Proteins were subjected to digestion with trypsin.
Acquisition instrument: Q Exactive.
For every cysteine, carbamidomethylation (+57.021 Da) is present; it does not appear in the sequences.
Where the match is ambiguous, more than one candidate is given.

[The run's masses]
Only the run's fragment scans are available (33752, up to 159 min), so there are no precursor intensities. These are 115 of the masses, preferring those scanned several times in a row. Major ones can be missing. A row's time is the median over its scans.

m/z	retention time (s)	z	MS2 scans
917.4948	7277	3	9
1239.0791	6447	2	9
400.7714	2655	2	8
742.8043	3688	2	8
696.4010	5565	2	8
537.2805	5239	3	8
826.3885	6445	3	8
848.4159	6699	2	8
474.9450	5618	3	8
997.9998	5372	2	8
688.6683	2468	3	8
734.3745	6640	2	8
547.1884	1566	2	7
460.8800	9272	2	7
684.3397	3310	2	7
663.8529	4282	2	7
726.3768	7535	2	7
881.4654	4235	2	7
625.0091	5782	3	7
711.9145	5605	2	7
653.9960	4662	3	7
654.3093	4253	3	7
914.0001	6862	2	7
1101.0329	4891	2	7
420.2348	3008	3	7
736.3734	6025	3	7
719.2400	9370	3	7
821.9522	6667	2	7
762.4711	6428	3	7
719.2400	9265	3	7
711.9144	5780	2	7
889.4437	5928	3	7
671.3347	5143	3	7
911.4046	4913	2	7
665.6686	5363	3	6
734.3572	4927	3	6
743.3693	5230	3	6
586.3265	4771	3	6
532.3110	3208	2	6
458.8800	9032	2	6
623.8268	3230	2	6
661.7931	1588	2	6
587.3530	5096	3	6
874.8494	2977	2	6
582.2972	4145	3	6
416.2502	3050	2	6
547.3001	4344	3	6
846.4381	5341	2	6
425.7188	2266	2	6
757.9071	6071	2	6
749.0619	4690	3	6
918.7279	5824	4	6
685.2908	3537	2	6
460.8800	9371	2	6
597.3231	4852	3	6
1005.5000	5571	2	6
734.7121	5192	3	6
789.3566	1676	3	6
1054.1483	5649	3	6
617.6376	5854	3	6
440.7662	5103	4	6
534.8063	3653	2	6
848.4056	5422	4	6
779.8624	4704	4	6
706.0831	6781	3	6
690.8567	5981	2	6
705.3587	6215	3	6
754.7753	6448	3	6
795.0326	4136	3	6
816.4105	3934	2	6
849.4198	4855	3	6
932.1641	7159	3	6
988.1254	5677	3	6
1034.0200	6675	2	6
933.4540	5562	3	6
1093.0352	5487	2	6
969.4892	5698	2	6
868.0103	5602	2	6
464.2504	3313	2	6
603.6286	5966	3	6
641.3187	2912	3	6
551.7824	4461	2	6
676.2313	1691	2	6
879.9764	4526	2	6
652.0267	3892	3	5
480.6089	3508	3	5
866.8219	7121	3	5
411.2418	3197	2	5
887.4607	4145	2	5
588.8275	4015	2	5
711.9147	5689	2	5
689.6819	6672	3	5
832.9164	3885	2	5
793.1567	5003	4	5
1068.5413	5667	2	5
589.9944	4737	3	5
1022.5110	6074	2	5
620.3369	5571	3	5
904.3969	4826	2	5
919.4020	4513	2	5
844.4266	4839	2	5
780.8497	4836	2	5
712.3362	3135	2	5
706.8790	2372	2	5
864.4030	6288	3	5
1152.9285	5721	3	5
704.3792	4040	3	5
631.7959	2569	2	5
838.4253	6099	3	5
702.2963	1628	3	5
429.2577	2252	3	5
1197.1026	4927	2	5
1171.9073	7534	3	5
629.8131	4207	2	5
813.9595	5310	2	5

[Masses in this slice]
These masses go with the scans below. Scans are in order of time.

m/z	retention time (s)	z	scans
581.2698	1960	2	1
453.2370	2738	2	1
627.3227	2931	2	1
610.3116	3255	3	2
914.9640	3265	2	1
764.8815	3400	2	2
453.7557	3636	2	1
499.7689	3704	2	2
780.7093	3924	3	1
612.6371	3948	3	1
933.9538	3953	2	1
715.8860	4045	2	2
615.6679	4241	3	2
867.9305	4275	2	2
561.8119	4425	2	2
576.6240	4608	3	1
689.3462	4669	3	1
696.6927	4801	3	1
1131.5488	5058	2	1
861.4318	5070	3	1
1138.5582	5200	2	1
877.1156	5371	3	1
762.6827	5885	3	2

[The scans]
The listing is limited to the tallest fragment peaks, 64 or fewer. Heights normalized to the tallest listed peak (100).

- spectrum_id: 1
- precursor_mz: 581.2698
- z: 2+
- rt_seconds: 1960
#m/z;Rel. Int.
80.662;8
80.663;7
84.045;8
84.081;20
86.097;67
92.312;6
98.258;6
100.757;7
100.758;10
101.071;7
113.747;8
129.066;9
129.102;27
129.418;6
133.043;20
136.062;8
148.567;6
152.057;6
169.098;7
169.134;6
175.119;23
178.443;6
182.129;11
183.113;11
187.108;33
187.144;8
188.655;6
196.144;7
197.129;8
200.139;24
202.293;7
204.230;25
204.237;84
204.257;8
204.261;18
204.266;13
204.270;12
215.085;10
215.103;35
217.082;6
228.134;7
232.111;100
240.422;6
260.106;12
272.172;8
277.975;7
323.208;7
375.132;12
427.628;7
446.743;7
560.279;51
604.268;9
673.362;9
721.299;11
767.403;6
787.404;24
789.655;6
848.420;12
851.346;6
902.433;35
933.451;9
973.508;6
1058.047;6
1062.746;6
Suggested sequence: CVDNLGAEQR
Conf.: 0.99
Fragment matches: 84.045 E-H2O immonium, 86.097 L/I immonium, 101.071 Q immonium, 133.043 a1, 175.119 y1, 232.111 a2, 260.106 b2, 375.132 b3, 560.279 y5, 673.362 y6, 787.404 y7, 902.433 y8

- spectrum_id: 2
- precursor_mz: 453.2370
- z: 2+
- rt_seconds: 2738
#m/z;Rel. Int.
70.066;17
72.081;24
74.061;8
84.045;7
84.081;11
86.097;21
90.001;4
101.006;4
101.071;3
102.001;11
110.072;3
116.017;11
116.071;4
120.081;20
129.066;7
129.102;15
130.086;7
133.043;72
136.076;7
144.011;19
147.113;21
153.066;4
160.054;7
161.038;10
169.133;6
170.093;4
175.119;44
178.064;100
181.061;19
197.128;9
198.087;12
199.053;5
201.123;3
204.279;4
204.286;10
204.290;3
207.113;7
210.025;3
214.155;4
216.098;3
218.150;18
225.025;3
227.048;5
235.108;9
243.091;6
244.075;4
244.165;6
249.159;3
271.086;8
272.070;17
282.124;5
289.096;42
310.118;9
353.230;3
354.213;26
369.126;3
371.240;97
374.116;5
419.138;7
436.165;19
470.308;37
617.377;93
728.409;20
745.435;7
Suggested sequence: CQFVPVR
Conf.: 0.99
Fragment matches: 70.066 P immonium, 72.081 V immonium, 84.045 Q-NH3 immonium, 101.071 Q immonium, 120.081 F immonium, 133.043 a1, 169.133 int VP-CO, 175.119 y1, 197.128 int VP, 271.086 b2-H2O, 272.070 b2-NH3, 289.096 b2, 353.230 y3-H2O, 354.213 y3-NH3, 371.240 y3, 419.138 b3-NH3, 436.165 b3, 470.308 y4, 617.377 y5, 728.409 y6-NH3, 745.435 y6

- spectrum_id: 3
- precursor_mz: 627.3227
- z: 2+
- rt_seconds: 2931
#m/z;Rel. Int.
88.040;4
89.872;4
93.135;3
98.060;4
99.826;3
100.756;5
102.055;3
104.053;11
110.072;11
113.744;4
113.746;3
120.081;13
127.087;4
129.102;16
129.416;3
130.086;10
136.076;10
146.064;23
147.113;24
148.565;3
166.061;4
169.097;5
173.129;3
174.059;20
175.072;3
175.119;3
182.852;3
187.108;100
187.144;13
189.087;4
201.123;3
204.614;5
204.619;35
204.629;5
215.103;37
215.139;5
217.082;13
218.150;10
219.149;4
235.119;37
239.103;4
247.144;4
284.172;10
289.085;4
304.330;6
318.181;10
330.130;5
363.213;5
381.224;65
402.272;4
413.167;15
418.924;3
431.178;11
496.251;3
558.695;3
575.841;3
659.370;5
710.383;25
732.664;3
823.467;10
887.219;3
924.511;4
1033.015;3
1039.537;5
Suggested sequence: DVDTITLDPHK
Conf.: 0.99
Fragment matches: 88.040 a1, 110.072 H immonium, 129.102 y1-H2O, 130.086 y1-NH3, 147.113 y1, 187.108 a2, 187.144 int TI-CO, 189.087 int DT-CO, 215.103 b2, 215.139 int TI, 217.082 int DT, 235.119 int PH, 284.172 y2, 330.130 b3, 363.213 y3-H2O, 381.224 y3, 413.167 b4-H2O, 431.178 b4, 496.251 y4, 710.383 y6, 823.467 y7, 924.511 y8, 1039.537 y9

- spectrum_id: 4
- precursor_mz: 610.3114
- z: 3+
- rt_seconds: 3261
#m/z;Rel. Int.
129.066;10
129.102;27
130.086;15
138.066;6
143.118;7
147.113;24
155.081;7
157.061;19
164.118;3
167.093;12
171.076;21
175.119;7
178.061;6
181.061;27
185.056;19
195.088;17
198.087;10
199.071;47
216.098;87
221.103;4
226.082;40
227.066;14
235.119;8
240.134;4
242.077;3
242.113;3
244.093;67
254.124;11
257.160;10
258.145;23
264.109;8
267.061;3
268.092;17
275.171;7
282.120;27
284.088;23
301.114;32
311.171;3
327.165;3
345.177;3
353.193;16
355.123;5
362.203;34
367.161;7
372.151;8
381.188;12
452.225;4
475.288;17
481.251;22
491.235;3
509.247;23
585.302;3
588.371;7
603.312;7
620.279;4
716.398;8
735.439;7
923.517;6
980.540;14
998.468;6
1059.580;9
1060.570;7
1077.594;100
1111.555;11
Suggested sequence: NEGAVSGHPGSTFLLSQK
Conf.: 0.99
Fragment matches: 129.066 int GA, 129.102 y1-H2O, 130.086 y1-NH3, 147.113 y1, 155.081 int PG, 167.093 int GH-CO, 195.088 int GH, 216.098 a2, 226.082 b2-H2O, 227.066 b2-NH3, 235.119 int HP, 242.113 int PGS, 244.093 b2, 257.160 y2-H2O, 258.145 y2-NH3, 264.109 int SGH-H2O, 275.171 y2, 282.120 int SGH, 284.088 b3-NH3, 301.114 b3, 345.177 y3-NH3, 355.123 b4-NH3, 362.203 y3, 372.151 b4, 381.188 int VSGH, 475.288 y4, 588.371 y5, 603.312 int PGSTFL, 735.439 y6, 923.517 y8, 980.540 y9, 1059.580 y10-H2O, 1060.570 y10-NH3, 1077.594 y10

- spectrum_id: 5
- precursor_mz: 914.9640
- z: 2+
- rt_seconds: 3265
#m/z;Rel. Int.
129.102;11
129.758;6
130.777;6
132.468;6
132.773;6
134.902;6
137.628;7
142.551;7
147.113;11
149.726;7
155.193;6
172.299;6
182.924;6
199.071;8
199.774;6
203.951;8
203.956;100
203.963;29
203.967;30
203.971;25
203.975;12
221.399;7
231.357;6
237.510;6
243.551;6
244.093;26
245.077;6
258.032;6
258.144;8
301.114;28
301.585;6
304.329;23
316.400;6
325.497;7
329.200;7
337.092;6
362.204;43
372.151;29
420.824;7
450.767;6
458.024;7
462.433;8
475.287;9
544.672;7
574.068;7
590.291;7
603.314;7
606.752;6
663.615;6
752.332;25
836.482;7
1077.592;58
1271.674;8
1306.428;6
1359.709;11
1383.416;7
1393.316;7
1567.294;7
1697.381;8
The same neutral mass as scan 4, in a different charge state and at about the same time. Shared peaks include scan 4's b2, b3, b4, y1, y3, y4 and y10.
Suggested sequence: NEGAVSGHPGSTFLLSQK
Conf.: 0.99
Fragment matches: 129.102 y1-H2O, 147.113 y1, 244.093 b2, 258.144 y2-NH3, 301.114 b3, 362.204 y3, 372.151 b4, 475.287 y4, 603.314 int PGSTFL, 752.332 b8, 836.482 y7, 1077.592 y10, 1271.674 y12

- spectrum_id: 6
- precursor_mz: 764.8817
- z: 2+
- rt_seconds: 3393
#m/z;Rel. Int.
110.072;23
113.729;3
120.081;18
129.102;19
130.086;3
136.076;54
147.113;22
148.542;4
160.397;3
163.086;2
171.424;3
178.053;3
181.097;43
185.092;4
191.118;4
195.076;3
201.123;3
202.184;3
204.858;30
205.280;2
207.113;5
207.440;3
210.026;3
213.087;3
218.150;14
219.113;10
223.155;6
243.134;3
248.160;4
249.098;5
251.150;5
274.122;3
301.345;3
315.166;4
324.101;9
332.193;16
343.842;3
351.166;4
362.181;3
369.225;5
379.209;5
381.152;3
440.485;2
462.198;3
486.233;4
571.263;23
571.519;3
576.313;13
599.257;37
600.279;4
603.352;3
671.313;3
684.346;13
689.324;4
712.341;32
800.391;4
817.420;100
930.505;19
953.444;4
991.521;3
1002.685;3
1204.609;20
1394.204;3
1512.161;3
Suggested sequence: FADQHIPGSPFNAK
Conf.: 0.99
Fragment matches: 110.072 H immonium, 120.081 F immonium, 129.102 y1-H2O, 130.086 y1-NH3, 147.113 y1, 185.092 int SP, 191.118 a2, 201.123 y2-NH3, 218.150 y2, 219.113 b2, 223.155 int HI-CO, 251.150 int HI, 315.166 y3-NH3, 332.193 y3, 379.209 int QHI, 381.152 int DQH, 462.198 b4, 486.233 int PGSPF, 571.263 a5, 576.313 y5, 599.257 b5, 600.279 int PGSPFN, 684.346 a6, 712.341 b6, 800.391 y8-NH3, 817.420 y8, 930.505 y9, 953.444 b9

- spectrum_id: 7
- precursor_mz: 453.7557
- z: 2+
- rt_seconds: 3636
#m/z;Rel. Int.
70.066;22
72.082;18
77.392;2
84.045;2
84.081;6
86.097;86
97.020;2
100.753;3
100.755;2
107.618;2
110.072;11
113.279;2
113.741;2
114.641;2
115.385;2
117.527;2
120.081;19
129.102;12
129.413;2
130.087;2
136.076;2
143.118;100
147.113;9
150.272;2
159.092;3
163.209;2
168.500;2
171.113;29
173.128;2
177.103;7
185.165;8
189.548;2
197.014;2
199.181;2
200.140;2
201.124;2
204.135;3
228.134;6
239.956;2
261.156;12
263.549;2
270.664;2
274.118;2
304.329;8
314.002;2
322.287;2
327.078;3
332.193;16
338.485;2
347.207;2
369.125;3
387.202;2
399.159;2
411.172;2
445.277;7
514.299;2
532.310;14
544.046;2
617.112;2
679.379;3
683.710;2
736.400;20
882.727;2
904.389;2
Suggested sequence: GLGFSIAGGK
Conf.: 0.99
Fragment matches: 84.081 K-NH3 immonium, 86.097 L/I immonium, 120.081 F immonium, 129.102 y1-H2O, 130.087 y1-NH3, 143.118 a2, 147.113 y1, 171.113 b2, 173.128 int SI-CO, 200.140 a3, 201.124 int SI, 204.135 y2, 228.134 b3, 261.156 y3, 332.193 y4, 445.277 y5, 514.299 y6-H2O, 532.310 y6, 679.379 y7, 736.400 y8

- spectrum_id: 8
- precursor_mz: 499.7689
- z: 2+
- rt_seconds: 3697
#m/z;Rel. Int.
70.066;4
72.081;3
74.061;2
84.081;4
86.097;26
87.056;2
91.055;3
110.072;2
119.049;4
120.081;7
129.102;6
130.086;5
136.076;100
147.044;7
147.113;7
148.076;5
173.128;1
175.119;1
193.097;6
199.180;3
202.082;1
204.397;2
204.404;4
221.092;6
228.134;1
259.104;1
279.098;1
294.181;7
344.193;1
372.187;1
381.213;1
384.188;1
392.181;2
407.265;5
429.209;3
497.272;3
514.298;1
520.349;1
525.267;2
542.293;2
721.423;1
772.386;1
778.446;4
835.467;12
Suggested sequence: YGGSNLLFK
Conf.: 0.99
Fragment matches: 84.081 K-NH3 immonium, 86.097 L/I immonium, 87.056 N immonium, 120.081 F immonium, 129.102 y1-H2O, 130.086 y1-NH3, 136.076 Y immonium, 147.113 y1, 193.097 a2, 202.082 int SN, 221.092 b2, 228.134 int NL, 259.104 int GSN, 294.181 y2, 372.187 int GSNL, 381.213 y7-NH3^2, 407.265 y3, 520.349 y4, 721.423 y6, 778.446 y7, 835.467 y8

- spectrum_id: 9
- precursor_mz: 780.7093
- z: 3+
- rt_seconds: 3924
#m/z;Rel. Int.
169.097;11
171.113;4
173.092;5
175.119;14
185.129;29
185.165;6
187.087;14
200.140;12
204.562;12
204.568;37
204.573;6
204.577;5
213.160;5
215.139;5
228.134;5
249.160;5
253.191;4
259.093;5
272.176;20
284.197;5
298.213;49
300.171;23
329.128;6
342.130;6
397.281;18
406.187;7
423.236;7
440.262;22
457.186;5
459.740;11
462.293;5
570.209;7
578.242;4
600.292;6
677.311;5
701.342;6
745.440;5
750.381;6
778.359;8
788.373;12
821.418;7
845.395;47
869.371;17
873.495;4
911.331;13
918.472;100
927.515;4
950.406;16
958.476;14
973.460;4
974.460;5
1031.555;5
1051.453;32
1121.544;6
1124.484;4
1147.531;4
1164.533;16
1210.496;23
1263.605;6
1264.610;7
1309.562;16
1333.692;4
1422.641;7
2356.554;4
Suggested sequence: LWCNSHAPEDVLPACQTTLK
Conf.: 0.90
Fragment matches: 272.176 a2, 300.171 b2, 329.128 int PAC, 342.130 int PED, 457.186 int PACQ, 459.740 y8^2, 462.293 y4, 750.381 y6, 821.418 y7, 869.371 b7, 918.472 y8, 1031.555 y9, 1210.496 b10, 1309.562 b11, 1422.641 b12

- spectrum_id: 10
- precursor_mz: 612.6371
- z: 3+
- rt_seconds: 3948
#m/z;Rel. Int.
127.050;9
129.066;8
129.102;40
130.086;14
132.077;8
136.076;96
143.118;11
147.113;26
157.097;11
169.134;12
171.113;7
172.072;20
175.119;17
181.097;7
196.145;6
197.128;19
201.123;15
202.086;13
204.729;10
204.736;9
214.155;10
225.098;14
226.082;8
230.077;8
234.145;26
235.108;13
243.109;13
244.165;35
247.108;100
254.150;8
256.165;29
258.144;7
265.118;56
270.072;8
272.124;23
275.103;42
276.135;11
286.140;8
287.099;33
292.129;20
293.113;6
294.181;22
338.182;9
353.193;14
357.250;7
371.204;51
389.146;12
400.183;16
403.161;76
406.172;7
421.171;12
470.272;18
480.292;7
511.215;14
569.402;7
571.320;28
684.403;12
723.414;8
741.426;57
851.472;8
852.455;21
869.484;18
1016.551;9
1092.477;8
Suggested sequence: EYQLGNDFQGLTVHSK
Conf.: 0.99
Fragment matches: 129.102 y1-H2O, 130.086 y1-NH3, 136.076 Y immonium, 143.118 int LG-CO, 147.113 y1, 171.113 int LG, 172.072 int GN, 201.123 int TV, 225.098 int HS, 230.077 int ND, 234.145 y2, 265.118 a2, 275.103 b2-H2O, 276.135 int FQ, 287.099 int GND, 292.129 int YQ, 293.113 b2, 338.182 int TVH, 353.193 y3-H2O, 371.204 y3, 400.183 int LGND, 403.161 b3-H2O, 421.171 b3, 470.272 y4, 571.320 y5, 684.403 y6, 723.414 y7-H2O, 741.426 y7, 851.472 y8-H2O, 852.455 y8-NH3, 869.484 y8, 1016.551 y9

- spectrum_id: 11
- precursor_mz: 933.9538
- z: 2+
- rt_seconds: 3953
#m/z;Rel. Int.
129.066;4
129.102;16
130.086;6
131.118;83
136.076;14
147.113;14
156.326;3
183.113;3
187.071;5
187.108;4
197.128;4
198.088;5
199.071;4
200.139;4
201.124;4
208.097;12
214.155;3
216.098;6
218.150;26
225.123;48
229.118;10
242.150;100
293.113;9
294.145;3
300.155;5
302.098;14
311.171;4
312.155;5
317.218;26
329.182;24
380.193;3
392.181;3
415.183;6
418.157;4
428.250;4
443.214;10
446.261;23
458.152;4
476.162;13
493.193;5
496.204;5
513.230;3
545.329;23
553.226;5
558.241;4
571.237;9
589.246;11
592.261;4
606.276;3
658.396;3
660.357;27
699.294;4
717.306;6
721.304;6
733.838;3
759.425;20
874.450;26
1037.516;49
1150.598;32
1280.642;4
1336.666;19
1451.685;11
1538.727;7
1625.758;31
Suggested sequence: LQSSDGEIYDVDVEVAK
Conf.: 0.99
Fragment matches: 129.102 y1-H2O, 130.086 y1-NH3, 136.076 Y immonium, 147.113 y1, 187.071 int GE, 198.088 int QS-H2O, 200.139 y2-H2O, 201.124 y2-NH3, 214.155 a2, 216.098 int QS, 218.150 y2, 225.123 b2-NH3, 229.118 int VE, 242.150 b2, 300.155 int GEI, 302.098 int DGE, 311.171 b3-H2O, 312.155 b3-NH3, 317.218 y3, 329.182 b3, 392.181 int IYD, 415.183 int DGEI, 418.157 int QSSD, 428.250 y4-H2O, 443.214 int VDVE, 446.261 y4, 493.193 int YDVD, 513.230 b5-H2O, 545.329 y5, 571.237 b6-NH3, 660.357 y6, 699.294 b7-H2O, 717.306 b7, 759.425 y7, 874.450 y8, 1037.516 y9, 1150.598 y10, 1336.666 y12, 1451.685 y13, 1538.727 y14, 1625.758 y15

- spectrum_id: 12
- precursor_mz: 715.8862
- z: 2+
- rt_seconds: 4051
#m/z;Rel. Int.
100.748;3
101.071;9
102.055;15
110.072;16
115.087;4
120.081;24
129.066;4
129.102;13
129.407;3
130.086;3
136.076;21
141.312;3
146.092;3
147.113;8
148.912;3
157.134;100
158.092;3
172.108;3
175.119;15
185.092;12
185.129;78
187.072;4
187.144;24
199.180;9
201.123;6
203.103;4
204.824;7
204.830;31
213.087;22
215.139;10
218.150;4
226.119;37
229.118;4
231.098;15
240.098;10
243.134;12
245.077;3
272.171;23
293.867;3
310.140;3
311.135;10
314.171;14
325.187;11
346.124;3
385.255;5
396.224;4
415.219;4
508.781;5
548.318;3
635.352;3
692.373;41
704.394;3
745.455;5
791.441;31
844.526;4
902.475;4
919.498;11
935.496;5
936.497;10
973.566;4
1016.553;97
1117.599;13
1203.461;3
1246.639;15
Suggested sequence: AIETPQVGSYIPR
Conf.: 0.99
Fragment matches: 101.071 Q immonium, 102.055 E immonium, 136.076 Y immonium, 157.134 a2, 158.092 y1-NH3, 175.119 y1, 185.129 b2, 203.103 int ET-CO, 213.087 int ET-H2O, 215.139 int IE-CO, 226.119 int PQ, 231.098 int ET, 243.134 int IE, 272.171 y2, 314.171 b3, 325.187 int PQV, 385.255 y3, 396.224 y7^2, 415.219 b4, 508.781 y9^2, 548.318 y4, 635.352 y5, 692.373 y6, 791.441 y7, 902.475 y8-NH3, 919.498 y8, 1016.553 y9, 1117.599 y10, 1246.639 y11

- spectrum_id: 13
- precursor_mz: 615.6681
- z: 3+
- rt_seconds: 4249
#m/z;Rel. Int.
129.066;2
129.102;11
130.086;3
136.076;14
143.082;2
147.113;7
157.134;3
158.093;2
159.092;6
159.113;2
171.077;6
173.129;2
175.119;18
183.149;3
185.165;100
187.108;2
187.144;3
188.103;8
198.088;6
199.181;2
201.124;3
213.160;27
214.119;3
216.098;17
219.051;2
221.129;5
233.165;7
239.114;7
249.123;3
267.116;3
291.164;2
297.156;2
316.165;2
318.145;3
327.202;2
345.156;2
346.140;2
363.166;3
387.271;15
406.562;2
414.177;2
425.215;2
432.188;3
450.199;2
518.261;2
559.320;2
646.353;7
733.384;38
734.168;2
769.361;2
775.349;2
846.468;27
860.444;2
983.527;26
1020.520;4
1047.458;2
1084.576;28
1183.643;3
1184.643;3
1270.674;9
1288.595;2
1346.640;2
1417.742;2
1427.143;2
Suggested sequence: IVNTFSVTHLSSGDVLR
Conf.: 0.99
Fragment matches: 158.093 y1-NH3, 159.113 int SV-CO, 173.129 int VT-CO, 175.119 y1, 185.165 a2, 187.108 int SV, 188.103 int NT-CO, 198.088 int NT-H2O, 201.124 int VT, 213.160 b2, 214.119 int VN, 216.098 int NT, 221.129 int TF-CO, 239.114 int TH, 249.123 int TF, 327.202 b3, 345.156 int NTF-H2O, 363.166 int NTF, 387.271 y3, 425.215 int SVTH, 450.199 int NTFS, 559.320 y5, 646.353 y6, 733.384 y7, 846.468 y8, 983.527 y9, 1084.576 y10, 1183.643 y11, 1184.643 y11+i, 1270.674 y12, 1417.742 y13

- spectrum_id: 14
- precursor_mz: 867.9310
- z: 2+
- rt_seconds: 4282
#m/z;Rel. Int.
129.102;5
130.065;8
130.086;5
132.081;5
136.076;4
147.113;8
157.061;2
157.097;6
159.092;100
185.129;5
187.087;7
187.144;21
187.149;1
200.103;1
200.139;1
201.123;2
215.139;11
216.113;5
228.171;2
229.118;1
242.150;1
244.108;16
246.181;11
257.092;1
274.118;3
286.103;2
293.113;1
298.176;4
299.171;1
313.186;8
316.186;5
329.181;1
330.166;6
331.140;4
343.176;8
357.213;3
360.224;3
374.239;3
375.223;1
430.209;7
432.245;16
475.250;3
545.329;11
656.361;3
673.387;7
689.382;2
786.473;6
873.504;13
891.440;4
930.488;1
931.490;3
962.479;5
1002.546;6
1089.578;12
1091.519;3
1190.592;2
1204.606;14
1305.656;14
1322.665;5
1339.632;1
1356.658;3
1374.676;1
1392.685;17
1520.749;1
Suggested sequence: VGWSTDSESLQLGEVK
Conf.: 0.99
Fragment matches: 129.102 a2, 130.086 y1-NH3, 147.113 y1, 157.097 b2, 159.092 W immonium, 201.123 int SL, 216.113 int GW-CO, 228.171 y2-H2O, 229.118 int EV, 242.150 int LQ, 244.108 int GW, 246.181 y2, 274.118 int WS, 299.171 int QLG, 329.181 int SLQ, 330.166 int ESL, 331.140 int GWS, 343.176 b3, 357.213 y3-H2O, 375.223 y3, 430.209 b4, 432.245 y4, 545.329 y5, 656.361 y6-NH3, 673.387 y6, 786.473 y7, 873.504 y8, 1002.546 y9, 1089.578 y10, 1204.606 y11, 1305.656 y12, 1374.676 y13-H2O, 1392.685 y13

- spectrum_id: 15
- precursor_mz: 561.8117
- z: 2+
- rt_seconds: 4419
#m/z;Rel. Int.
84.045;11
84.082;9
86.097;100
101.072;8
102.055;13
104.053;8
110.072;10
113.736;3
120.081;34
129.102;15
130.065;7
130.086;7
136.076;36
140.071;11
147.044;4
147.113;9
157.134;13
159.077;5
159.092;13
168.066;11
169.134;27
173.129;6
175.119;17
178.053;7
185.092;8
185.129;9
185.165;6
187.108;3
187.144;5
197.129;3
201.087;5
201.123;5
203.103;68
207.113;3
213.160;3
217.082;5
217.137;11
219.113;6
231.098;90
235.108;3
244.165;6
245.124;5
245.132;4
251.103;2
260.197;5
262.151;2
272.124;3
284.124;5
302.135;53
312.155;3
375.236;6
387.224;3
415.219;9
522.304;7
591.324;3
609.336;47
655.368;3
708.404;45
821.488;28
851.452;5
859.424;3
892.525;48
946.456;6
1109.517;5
Suggested sequence: TEALVSFISR
Conf.: 0.99
Fragment matches: 84.045 E-H2O immonium, 86.097 L/I immonium, 102.055 E immonium, 120.081 F immonium, 157.134 int AL-CO, 173.129 int IS-CO, 175.119 y1, 185.129 int AL, 185.165 int LV-CO, 187.108 int VS, 201.087 int EA, 201.123 int IS, 203.103 a2, 207.113 int SF-CO, 213.160 int LV, 231.098 b2, 235.108 int SF, 245.124 y2-NH3, 262.151 y2, 284.124 b3-H2O, 302.135 b3, 375.236 y3, 387.224 a4, 415.219 b4, 522.304 y4, 591.324 y5-H2O, 609.336 y5, 708.404 y6, 821.488 y7, 892.525 y8

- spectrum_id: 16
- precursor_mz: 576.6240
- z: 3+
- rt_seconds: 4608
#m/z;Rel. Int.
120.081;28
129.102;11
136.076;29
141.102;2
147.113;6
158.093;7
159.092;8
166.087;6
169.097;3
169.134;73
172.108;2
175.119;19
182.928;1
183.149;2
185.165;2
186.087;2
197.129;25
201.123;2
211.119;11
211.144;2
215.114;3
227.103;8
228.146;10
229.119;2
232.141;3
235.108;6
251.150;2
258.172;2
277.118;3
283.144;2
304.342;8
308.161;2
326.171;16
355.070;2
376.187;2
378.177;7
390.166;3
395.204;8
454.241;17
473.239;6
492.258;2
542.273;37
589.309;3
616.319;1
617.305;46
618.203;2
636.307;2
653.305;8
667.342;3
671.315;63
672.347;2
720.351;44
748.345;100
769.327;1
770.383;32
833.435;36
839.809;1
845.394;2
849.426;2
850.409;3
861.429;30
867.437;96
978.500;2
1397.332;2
Suggested sequence: ARPEYMIPVEFYGR
Conf.: 0.99
Fragment matches: 120.081 F immonium, 136.076 Y immonium, 158.093 y1-NH3, 169.134 int PV-CO, 175.119 y1, 183.149 int IP-CO, 197.129 int PV, 201.123 int VE-CO, 211.119 b2-NH3, 211.144 int IP, 215.114 y2-NH3, 227.103 int PE, 228.146 b2, 229.119 int VE, 232.141 y2, 277.118 int EF, 308.161 int PVE-H2O, 326.171 int PVE, 376.187 int VEF, 378.177 y3-NH3, 390.166 int PEY, 395.204 y3, 454.241 b4, 473.239 int PVEF, 542.273 y4, 589.309 a5, 617.305 b5, 636.307 int PVEFY, 653.305 y5-H2O, 671.315 y5, 720.351 a6, 748.345 b6, 770.383 y6, 833.435 a7, 849.426 y7-H2O, 850.409 y7-NH3, 861.429 b7, 867.437 y7

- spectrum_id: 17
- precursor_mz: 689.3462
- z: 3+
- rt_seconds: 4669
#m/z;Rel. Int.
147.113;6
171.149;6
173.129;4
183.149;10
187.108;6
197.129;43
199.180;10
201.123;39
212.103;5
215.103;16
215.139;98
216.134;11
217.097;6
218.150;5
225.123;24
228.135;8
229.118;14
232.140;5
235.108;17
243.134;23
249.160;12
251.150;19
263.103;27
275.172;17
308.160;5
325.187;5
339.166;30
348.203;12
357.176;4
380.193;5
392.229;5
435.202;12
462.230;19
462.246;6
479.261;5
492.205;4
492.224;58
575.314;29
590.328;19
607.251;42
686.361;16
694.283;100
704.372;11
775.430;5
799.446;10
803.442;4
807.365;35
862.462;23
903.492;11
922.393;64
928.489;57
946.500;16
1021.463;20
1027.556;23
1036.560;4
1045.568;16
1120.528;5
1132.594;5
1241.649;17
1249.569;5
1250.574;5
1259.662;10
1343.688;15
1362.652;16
Suggested sequence: ELNPIHLEVVDLSDGCGAK
Conf.: 0.99
Fragment matches: 147.113 y1, 187.108 int VD-CO, 201.123 y2-NH3, 212.103 int NP, 215.103 int VD, 215.139 a2, 218.150 y2, 225.123 b2-H2O, 228.135 int LN, 229.118 int EV, 243.134 b2, 251.150 int IH, 275.172 y3, 325.187 int LNP, 339.166 b3-H2O, 348.203 int PIH, 357.176 b3, 380.193 int HLE, 435.202 y4, 462.246 int NPIH, 479.261 int HLEV, 492.224 y5, 590.328 int PIHLE, 607.251 y6, 686.361 b6-H2O, 694.283 y7, 704.372 b6, 799.446 b7-H2O, 807.365 y8, 922.393 y9, 928.489 b8-H2O, 946.500 b8, 1021.463 y10, 1027.556 b9-H2O, 1045.568 b9, 1120.528 y11, 1241.649 b11-H2O, 1249.569 y12, 1250.574 y12+i, 1259.662 b11, 1362.652 y13

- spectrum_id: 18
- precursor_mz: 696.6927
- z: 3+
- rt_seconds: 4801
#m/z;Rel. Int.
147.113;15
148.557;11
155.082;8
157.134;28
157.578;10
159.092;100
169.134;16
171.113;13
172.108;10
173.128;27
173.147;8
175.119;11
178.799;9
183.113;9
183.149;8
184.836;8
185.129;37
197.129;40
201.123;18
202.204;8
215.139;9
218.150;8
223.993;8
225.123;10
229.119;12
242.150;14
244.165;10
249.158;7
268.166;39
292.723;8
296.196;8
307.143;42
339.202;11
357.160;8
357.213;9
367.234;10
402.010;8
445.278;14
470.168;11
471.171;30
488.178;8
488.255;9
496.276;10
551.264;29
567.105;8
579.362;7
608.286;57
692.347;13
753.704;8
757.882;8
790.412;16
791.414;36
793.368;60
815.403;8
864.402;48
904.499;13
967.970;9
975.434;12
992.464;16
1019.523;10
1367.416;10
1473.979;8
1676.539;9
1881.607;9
Suggested sequence: IAMTAPVAVEIQAGQGPFCK
Conf.: 0.90
Fragment matches: 147.113 y1, 157.134 a2, 185.129 b2, 268.166 int APV, 307.143 y2, 339.202 int APVA, 367.234 int PVAV, 488.255 b5, 496.276 int PVAVE, 551.264 y4, 608.286 y5, 793.368 y7, 864.402 y8, 975.434 y9-NH3, 992.464 y9

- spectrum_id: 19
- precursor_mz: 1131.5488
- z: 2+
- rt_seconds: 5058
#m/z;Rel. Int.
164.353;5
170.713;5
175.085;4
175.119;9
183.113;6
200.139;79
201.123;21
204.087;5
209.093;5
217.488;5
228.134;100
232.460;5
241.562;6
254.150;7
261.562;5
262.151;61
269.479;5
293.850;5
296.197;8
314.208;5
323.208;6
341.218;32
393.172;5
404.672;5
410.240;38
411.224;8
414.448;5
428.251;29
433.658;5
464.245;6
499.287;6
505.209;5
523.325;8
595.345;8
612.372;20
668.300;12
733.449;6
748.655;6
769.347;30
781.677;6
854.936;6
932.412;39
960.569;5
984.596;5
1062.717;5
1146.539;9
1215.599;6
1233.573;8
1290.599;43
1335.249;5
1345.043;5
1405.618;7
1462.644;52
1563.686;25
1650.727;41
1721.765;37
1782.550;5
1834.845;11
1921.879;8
Suggested sequence: NILSLASTGDGSTLYTGSFDSR
Conf.: 0.99
Fragment matches: 175.119 y1, 183.113 int LS-H2O, 200.139 a2, 201.123 int LS, 228.134 b2, 262.151 y2, 296.197 int ILS-H2O, 314.208 int ILS, 323.208 b3-H2O, 341.218 b3, 410.240 b4-H2O, 411.224 b4-NH3, 428.251 b4, 523.325 b5-H2O, 595.345 b6-NH3, 612.372 b6, 668.300 y6, 769.347 y7, 932.412 y8, 1146.539 y10, 1233.573 y11, 1290.599 y12, 1405.618 y13, 1462.644 y14, 1563.686 y15, 1650.727 y16, 1721.765 y17, 1834.845 y18, 1921.879 y19

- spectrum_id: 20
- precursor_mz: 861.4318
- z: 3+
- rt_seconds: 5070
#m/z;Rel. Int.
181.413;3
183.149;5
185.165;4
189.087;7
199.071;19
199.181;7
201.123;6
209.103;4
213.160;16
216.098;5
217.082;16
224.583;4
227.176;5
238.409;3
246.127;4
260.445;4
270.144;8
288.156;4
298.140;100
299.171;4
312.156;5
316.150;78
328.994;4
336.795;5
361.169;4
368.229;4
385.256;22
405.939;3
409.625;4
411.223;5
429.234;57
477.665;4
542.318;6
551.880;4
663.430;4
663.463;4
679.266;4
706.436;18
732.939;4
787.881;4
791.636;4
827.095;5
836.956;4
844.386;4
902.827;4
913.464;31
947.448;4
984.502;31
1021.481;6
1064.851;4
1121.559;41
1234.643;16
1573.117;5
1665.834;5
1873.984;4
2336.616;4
Suggested sequence: DTVLIFSTDNGGQIHAGGNNWPLR
Conf.: 0.90
Fragment matches: 185.165 int VL-CO, 189.087 a2, 199.071 b2-H2O, 199.181 int LI-CO, 201.123 int TV, 209.103 int HA, 213.160 int VL, 217.082 b2, 227.176 int LI, 288.156 a3, 298.140 b3-H2O, 299.171 int GQI, 316.150 b3, 368.229 y3-NH3, 385.256 y3, 411.223 b4-H2O, 429.234 b4, 542.318 b5, 913.464 y8, 947.448 y18^2, 984.502 y9, 1121.559 y10, 1234.643 y11

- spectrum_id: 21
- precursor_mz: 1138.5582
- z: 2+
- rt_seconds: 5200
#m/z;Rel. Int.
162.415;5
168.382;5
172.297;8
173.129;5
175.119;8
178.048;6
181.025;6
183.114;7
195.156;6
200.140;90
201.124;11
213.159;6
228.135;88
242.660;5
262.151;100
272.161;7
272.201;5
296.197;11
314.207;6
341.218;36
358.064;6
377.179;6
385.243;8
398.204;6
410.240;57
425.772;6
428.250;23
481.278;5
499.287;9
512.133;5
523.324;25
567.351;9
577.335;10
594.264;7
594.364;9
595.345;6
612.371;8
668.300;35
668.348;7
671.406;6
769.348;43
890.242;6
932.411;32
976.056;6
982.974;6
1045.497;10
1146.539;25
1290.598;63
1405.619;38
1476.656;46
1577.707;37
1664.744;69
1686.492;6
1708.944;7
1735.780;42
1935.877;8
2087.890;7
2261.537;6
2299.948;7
Suggested sequence: unknown

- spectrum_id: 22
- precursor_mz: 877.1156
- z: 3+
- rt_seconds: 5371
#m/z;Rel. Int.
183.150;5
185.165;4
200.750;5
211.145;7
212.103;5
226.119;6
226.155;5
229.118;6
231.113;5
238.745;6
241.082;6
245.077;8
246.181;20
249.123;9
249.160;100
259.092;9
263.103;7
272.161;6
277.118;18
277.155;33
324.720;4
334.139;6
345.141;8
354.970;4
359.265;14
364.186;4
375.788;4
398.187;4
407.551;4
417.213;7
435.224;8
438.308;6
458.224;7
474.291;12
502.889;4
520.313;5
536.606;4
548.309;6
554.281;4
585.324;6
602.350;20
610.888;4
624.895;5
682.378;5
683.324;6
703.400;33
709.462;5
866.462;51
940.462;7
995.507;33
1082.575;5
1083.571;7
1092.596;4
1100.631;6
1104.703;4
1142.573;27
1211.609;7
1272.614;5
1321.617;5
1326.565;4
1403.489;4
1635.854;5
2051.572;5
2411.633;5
Suggested sequence: YLSAIKPLVDEEEFEYTQDLVK
Conf.: 0.99
Fragment matches: 183.150 int PL-CO, 211.145 int PL, 226.155 int KP, 229.118 int DL, 241.082 int EE-H2O, 245.077 int DE, 246.181 y2, 249.123 int EF-CO, 249.160 a2, 259.092 int EE, 272.161 int LSA, 277.118 int EF, 277.155 b2, 345.141 int TQD, 359.265 y3, 364.186 b3, 417.213 b4-H2O, 435.224 b4, 438.308 int KPLV, 458.224 int TQDL, 474.291 y4, 520.313 a5, 548.309 b5, 554.281 int PLVDE, 585.324 y5-NH3, 602.350 y5, 683.324 int PLVDEE, 703.400 y6, 866.462 y7, 995.507 y8, 1100.631 b10, 1142.573 y9

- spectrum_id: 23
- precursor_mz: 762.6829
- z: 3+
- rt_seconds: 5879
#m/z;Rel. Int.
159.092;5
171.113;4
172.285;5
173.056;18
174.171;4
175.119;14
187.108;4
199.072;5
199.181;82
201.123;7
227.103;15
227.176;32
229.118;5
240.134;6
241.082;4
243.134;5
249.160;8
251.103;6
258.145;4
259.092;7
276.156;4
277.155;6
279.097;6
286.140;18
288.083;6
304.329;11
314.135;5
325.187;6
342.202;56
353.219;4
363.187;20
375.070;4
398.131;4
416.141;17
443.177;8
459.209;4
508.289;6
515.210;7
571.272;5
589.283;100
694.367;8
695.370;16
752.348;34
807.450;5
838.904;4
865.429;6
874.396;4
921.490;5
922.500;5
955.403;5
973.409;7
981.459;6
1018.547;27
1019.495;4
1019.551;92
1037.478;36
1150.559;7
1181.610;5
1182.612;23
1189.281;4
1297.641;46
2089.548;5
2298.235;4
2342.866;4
Suggested sequence: DGDGAVSLEEYLGDLYPESEK
Conf.: 0.99
Fragment matches: 173.056 b2, 258.145 y2-H2O, 276.156 y2, 286.140 y5-H2O^2, 288.083 b3, 314.135 int PES, 363.187 y3, 398.131 b5-H2O, 416.141 b5, 443.177 int PESE, 459.209 int SLEE, 515.210 b6, 571.272 y5-H2O, 589.283 y5, 752.348 y6, 865.429 y7, 955.403 b10-H2O, 973.409 b10, 1037.478 y9, 1150.559 y10

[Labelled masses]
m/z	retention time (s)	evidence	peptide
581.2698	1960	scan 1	CVDNLGAEQR
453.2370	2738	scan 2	CQFVPVR
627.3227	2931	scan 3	DVDTITLDPHK
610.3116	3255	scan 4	NEGAVSGHPGSTFLLSQK
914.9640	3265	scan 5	NEGAVSGHPGSTFLLSQK
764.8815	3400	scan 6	FADQHIPGSPFNAK
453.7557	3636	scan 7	GLGFSIAGGK
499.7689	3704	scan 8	YGGSNLLFK
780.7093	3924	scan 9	LWCNSHAPEDVLPACQTTLK
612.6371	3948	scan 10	EYQLGNDFQGLTVHSK
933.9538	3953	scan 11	LQSSDGEIYDVDVEVAK
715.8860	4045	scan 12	AIETPQVGSYIPR
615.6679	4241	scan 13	IVNTFSVTHLSSGDVLR
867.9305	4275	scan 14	VGWSTDSESLQLGEVK
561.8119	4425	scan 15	TEALVSFISR
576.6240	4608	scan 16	ARPEYMIPVEFYGR
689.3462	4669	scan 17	ELNPIHLEVVDLSDGCGAK
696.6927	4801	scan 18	IAMTAPVAVEIQAGQGPFCK
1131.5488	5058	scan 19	NILSLASTGDGSTLYTGSFDSR
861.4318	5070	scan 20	DTVLIFSTDNGGQIHAGGNNWPLR
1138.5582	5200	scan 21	unknown
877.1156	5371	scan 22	YLSAIKPLVDEEEFEYTQDLVK
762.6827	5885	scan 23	DGDGAVSLEEYLGDLYPESEK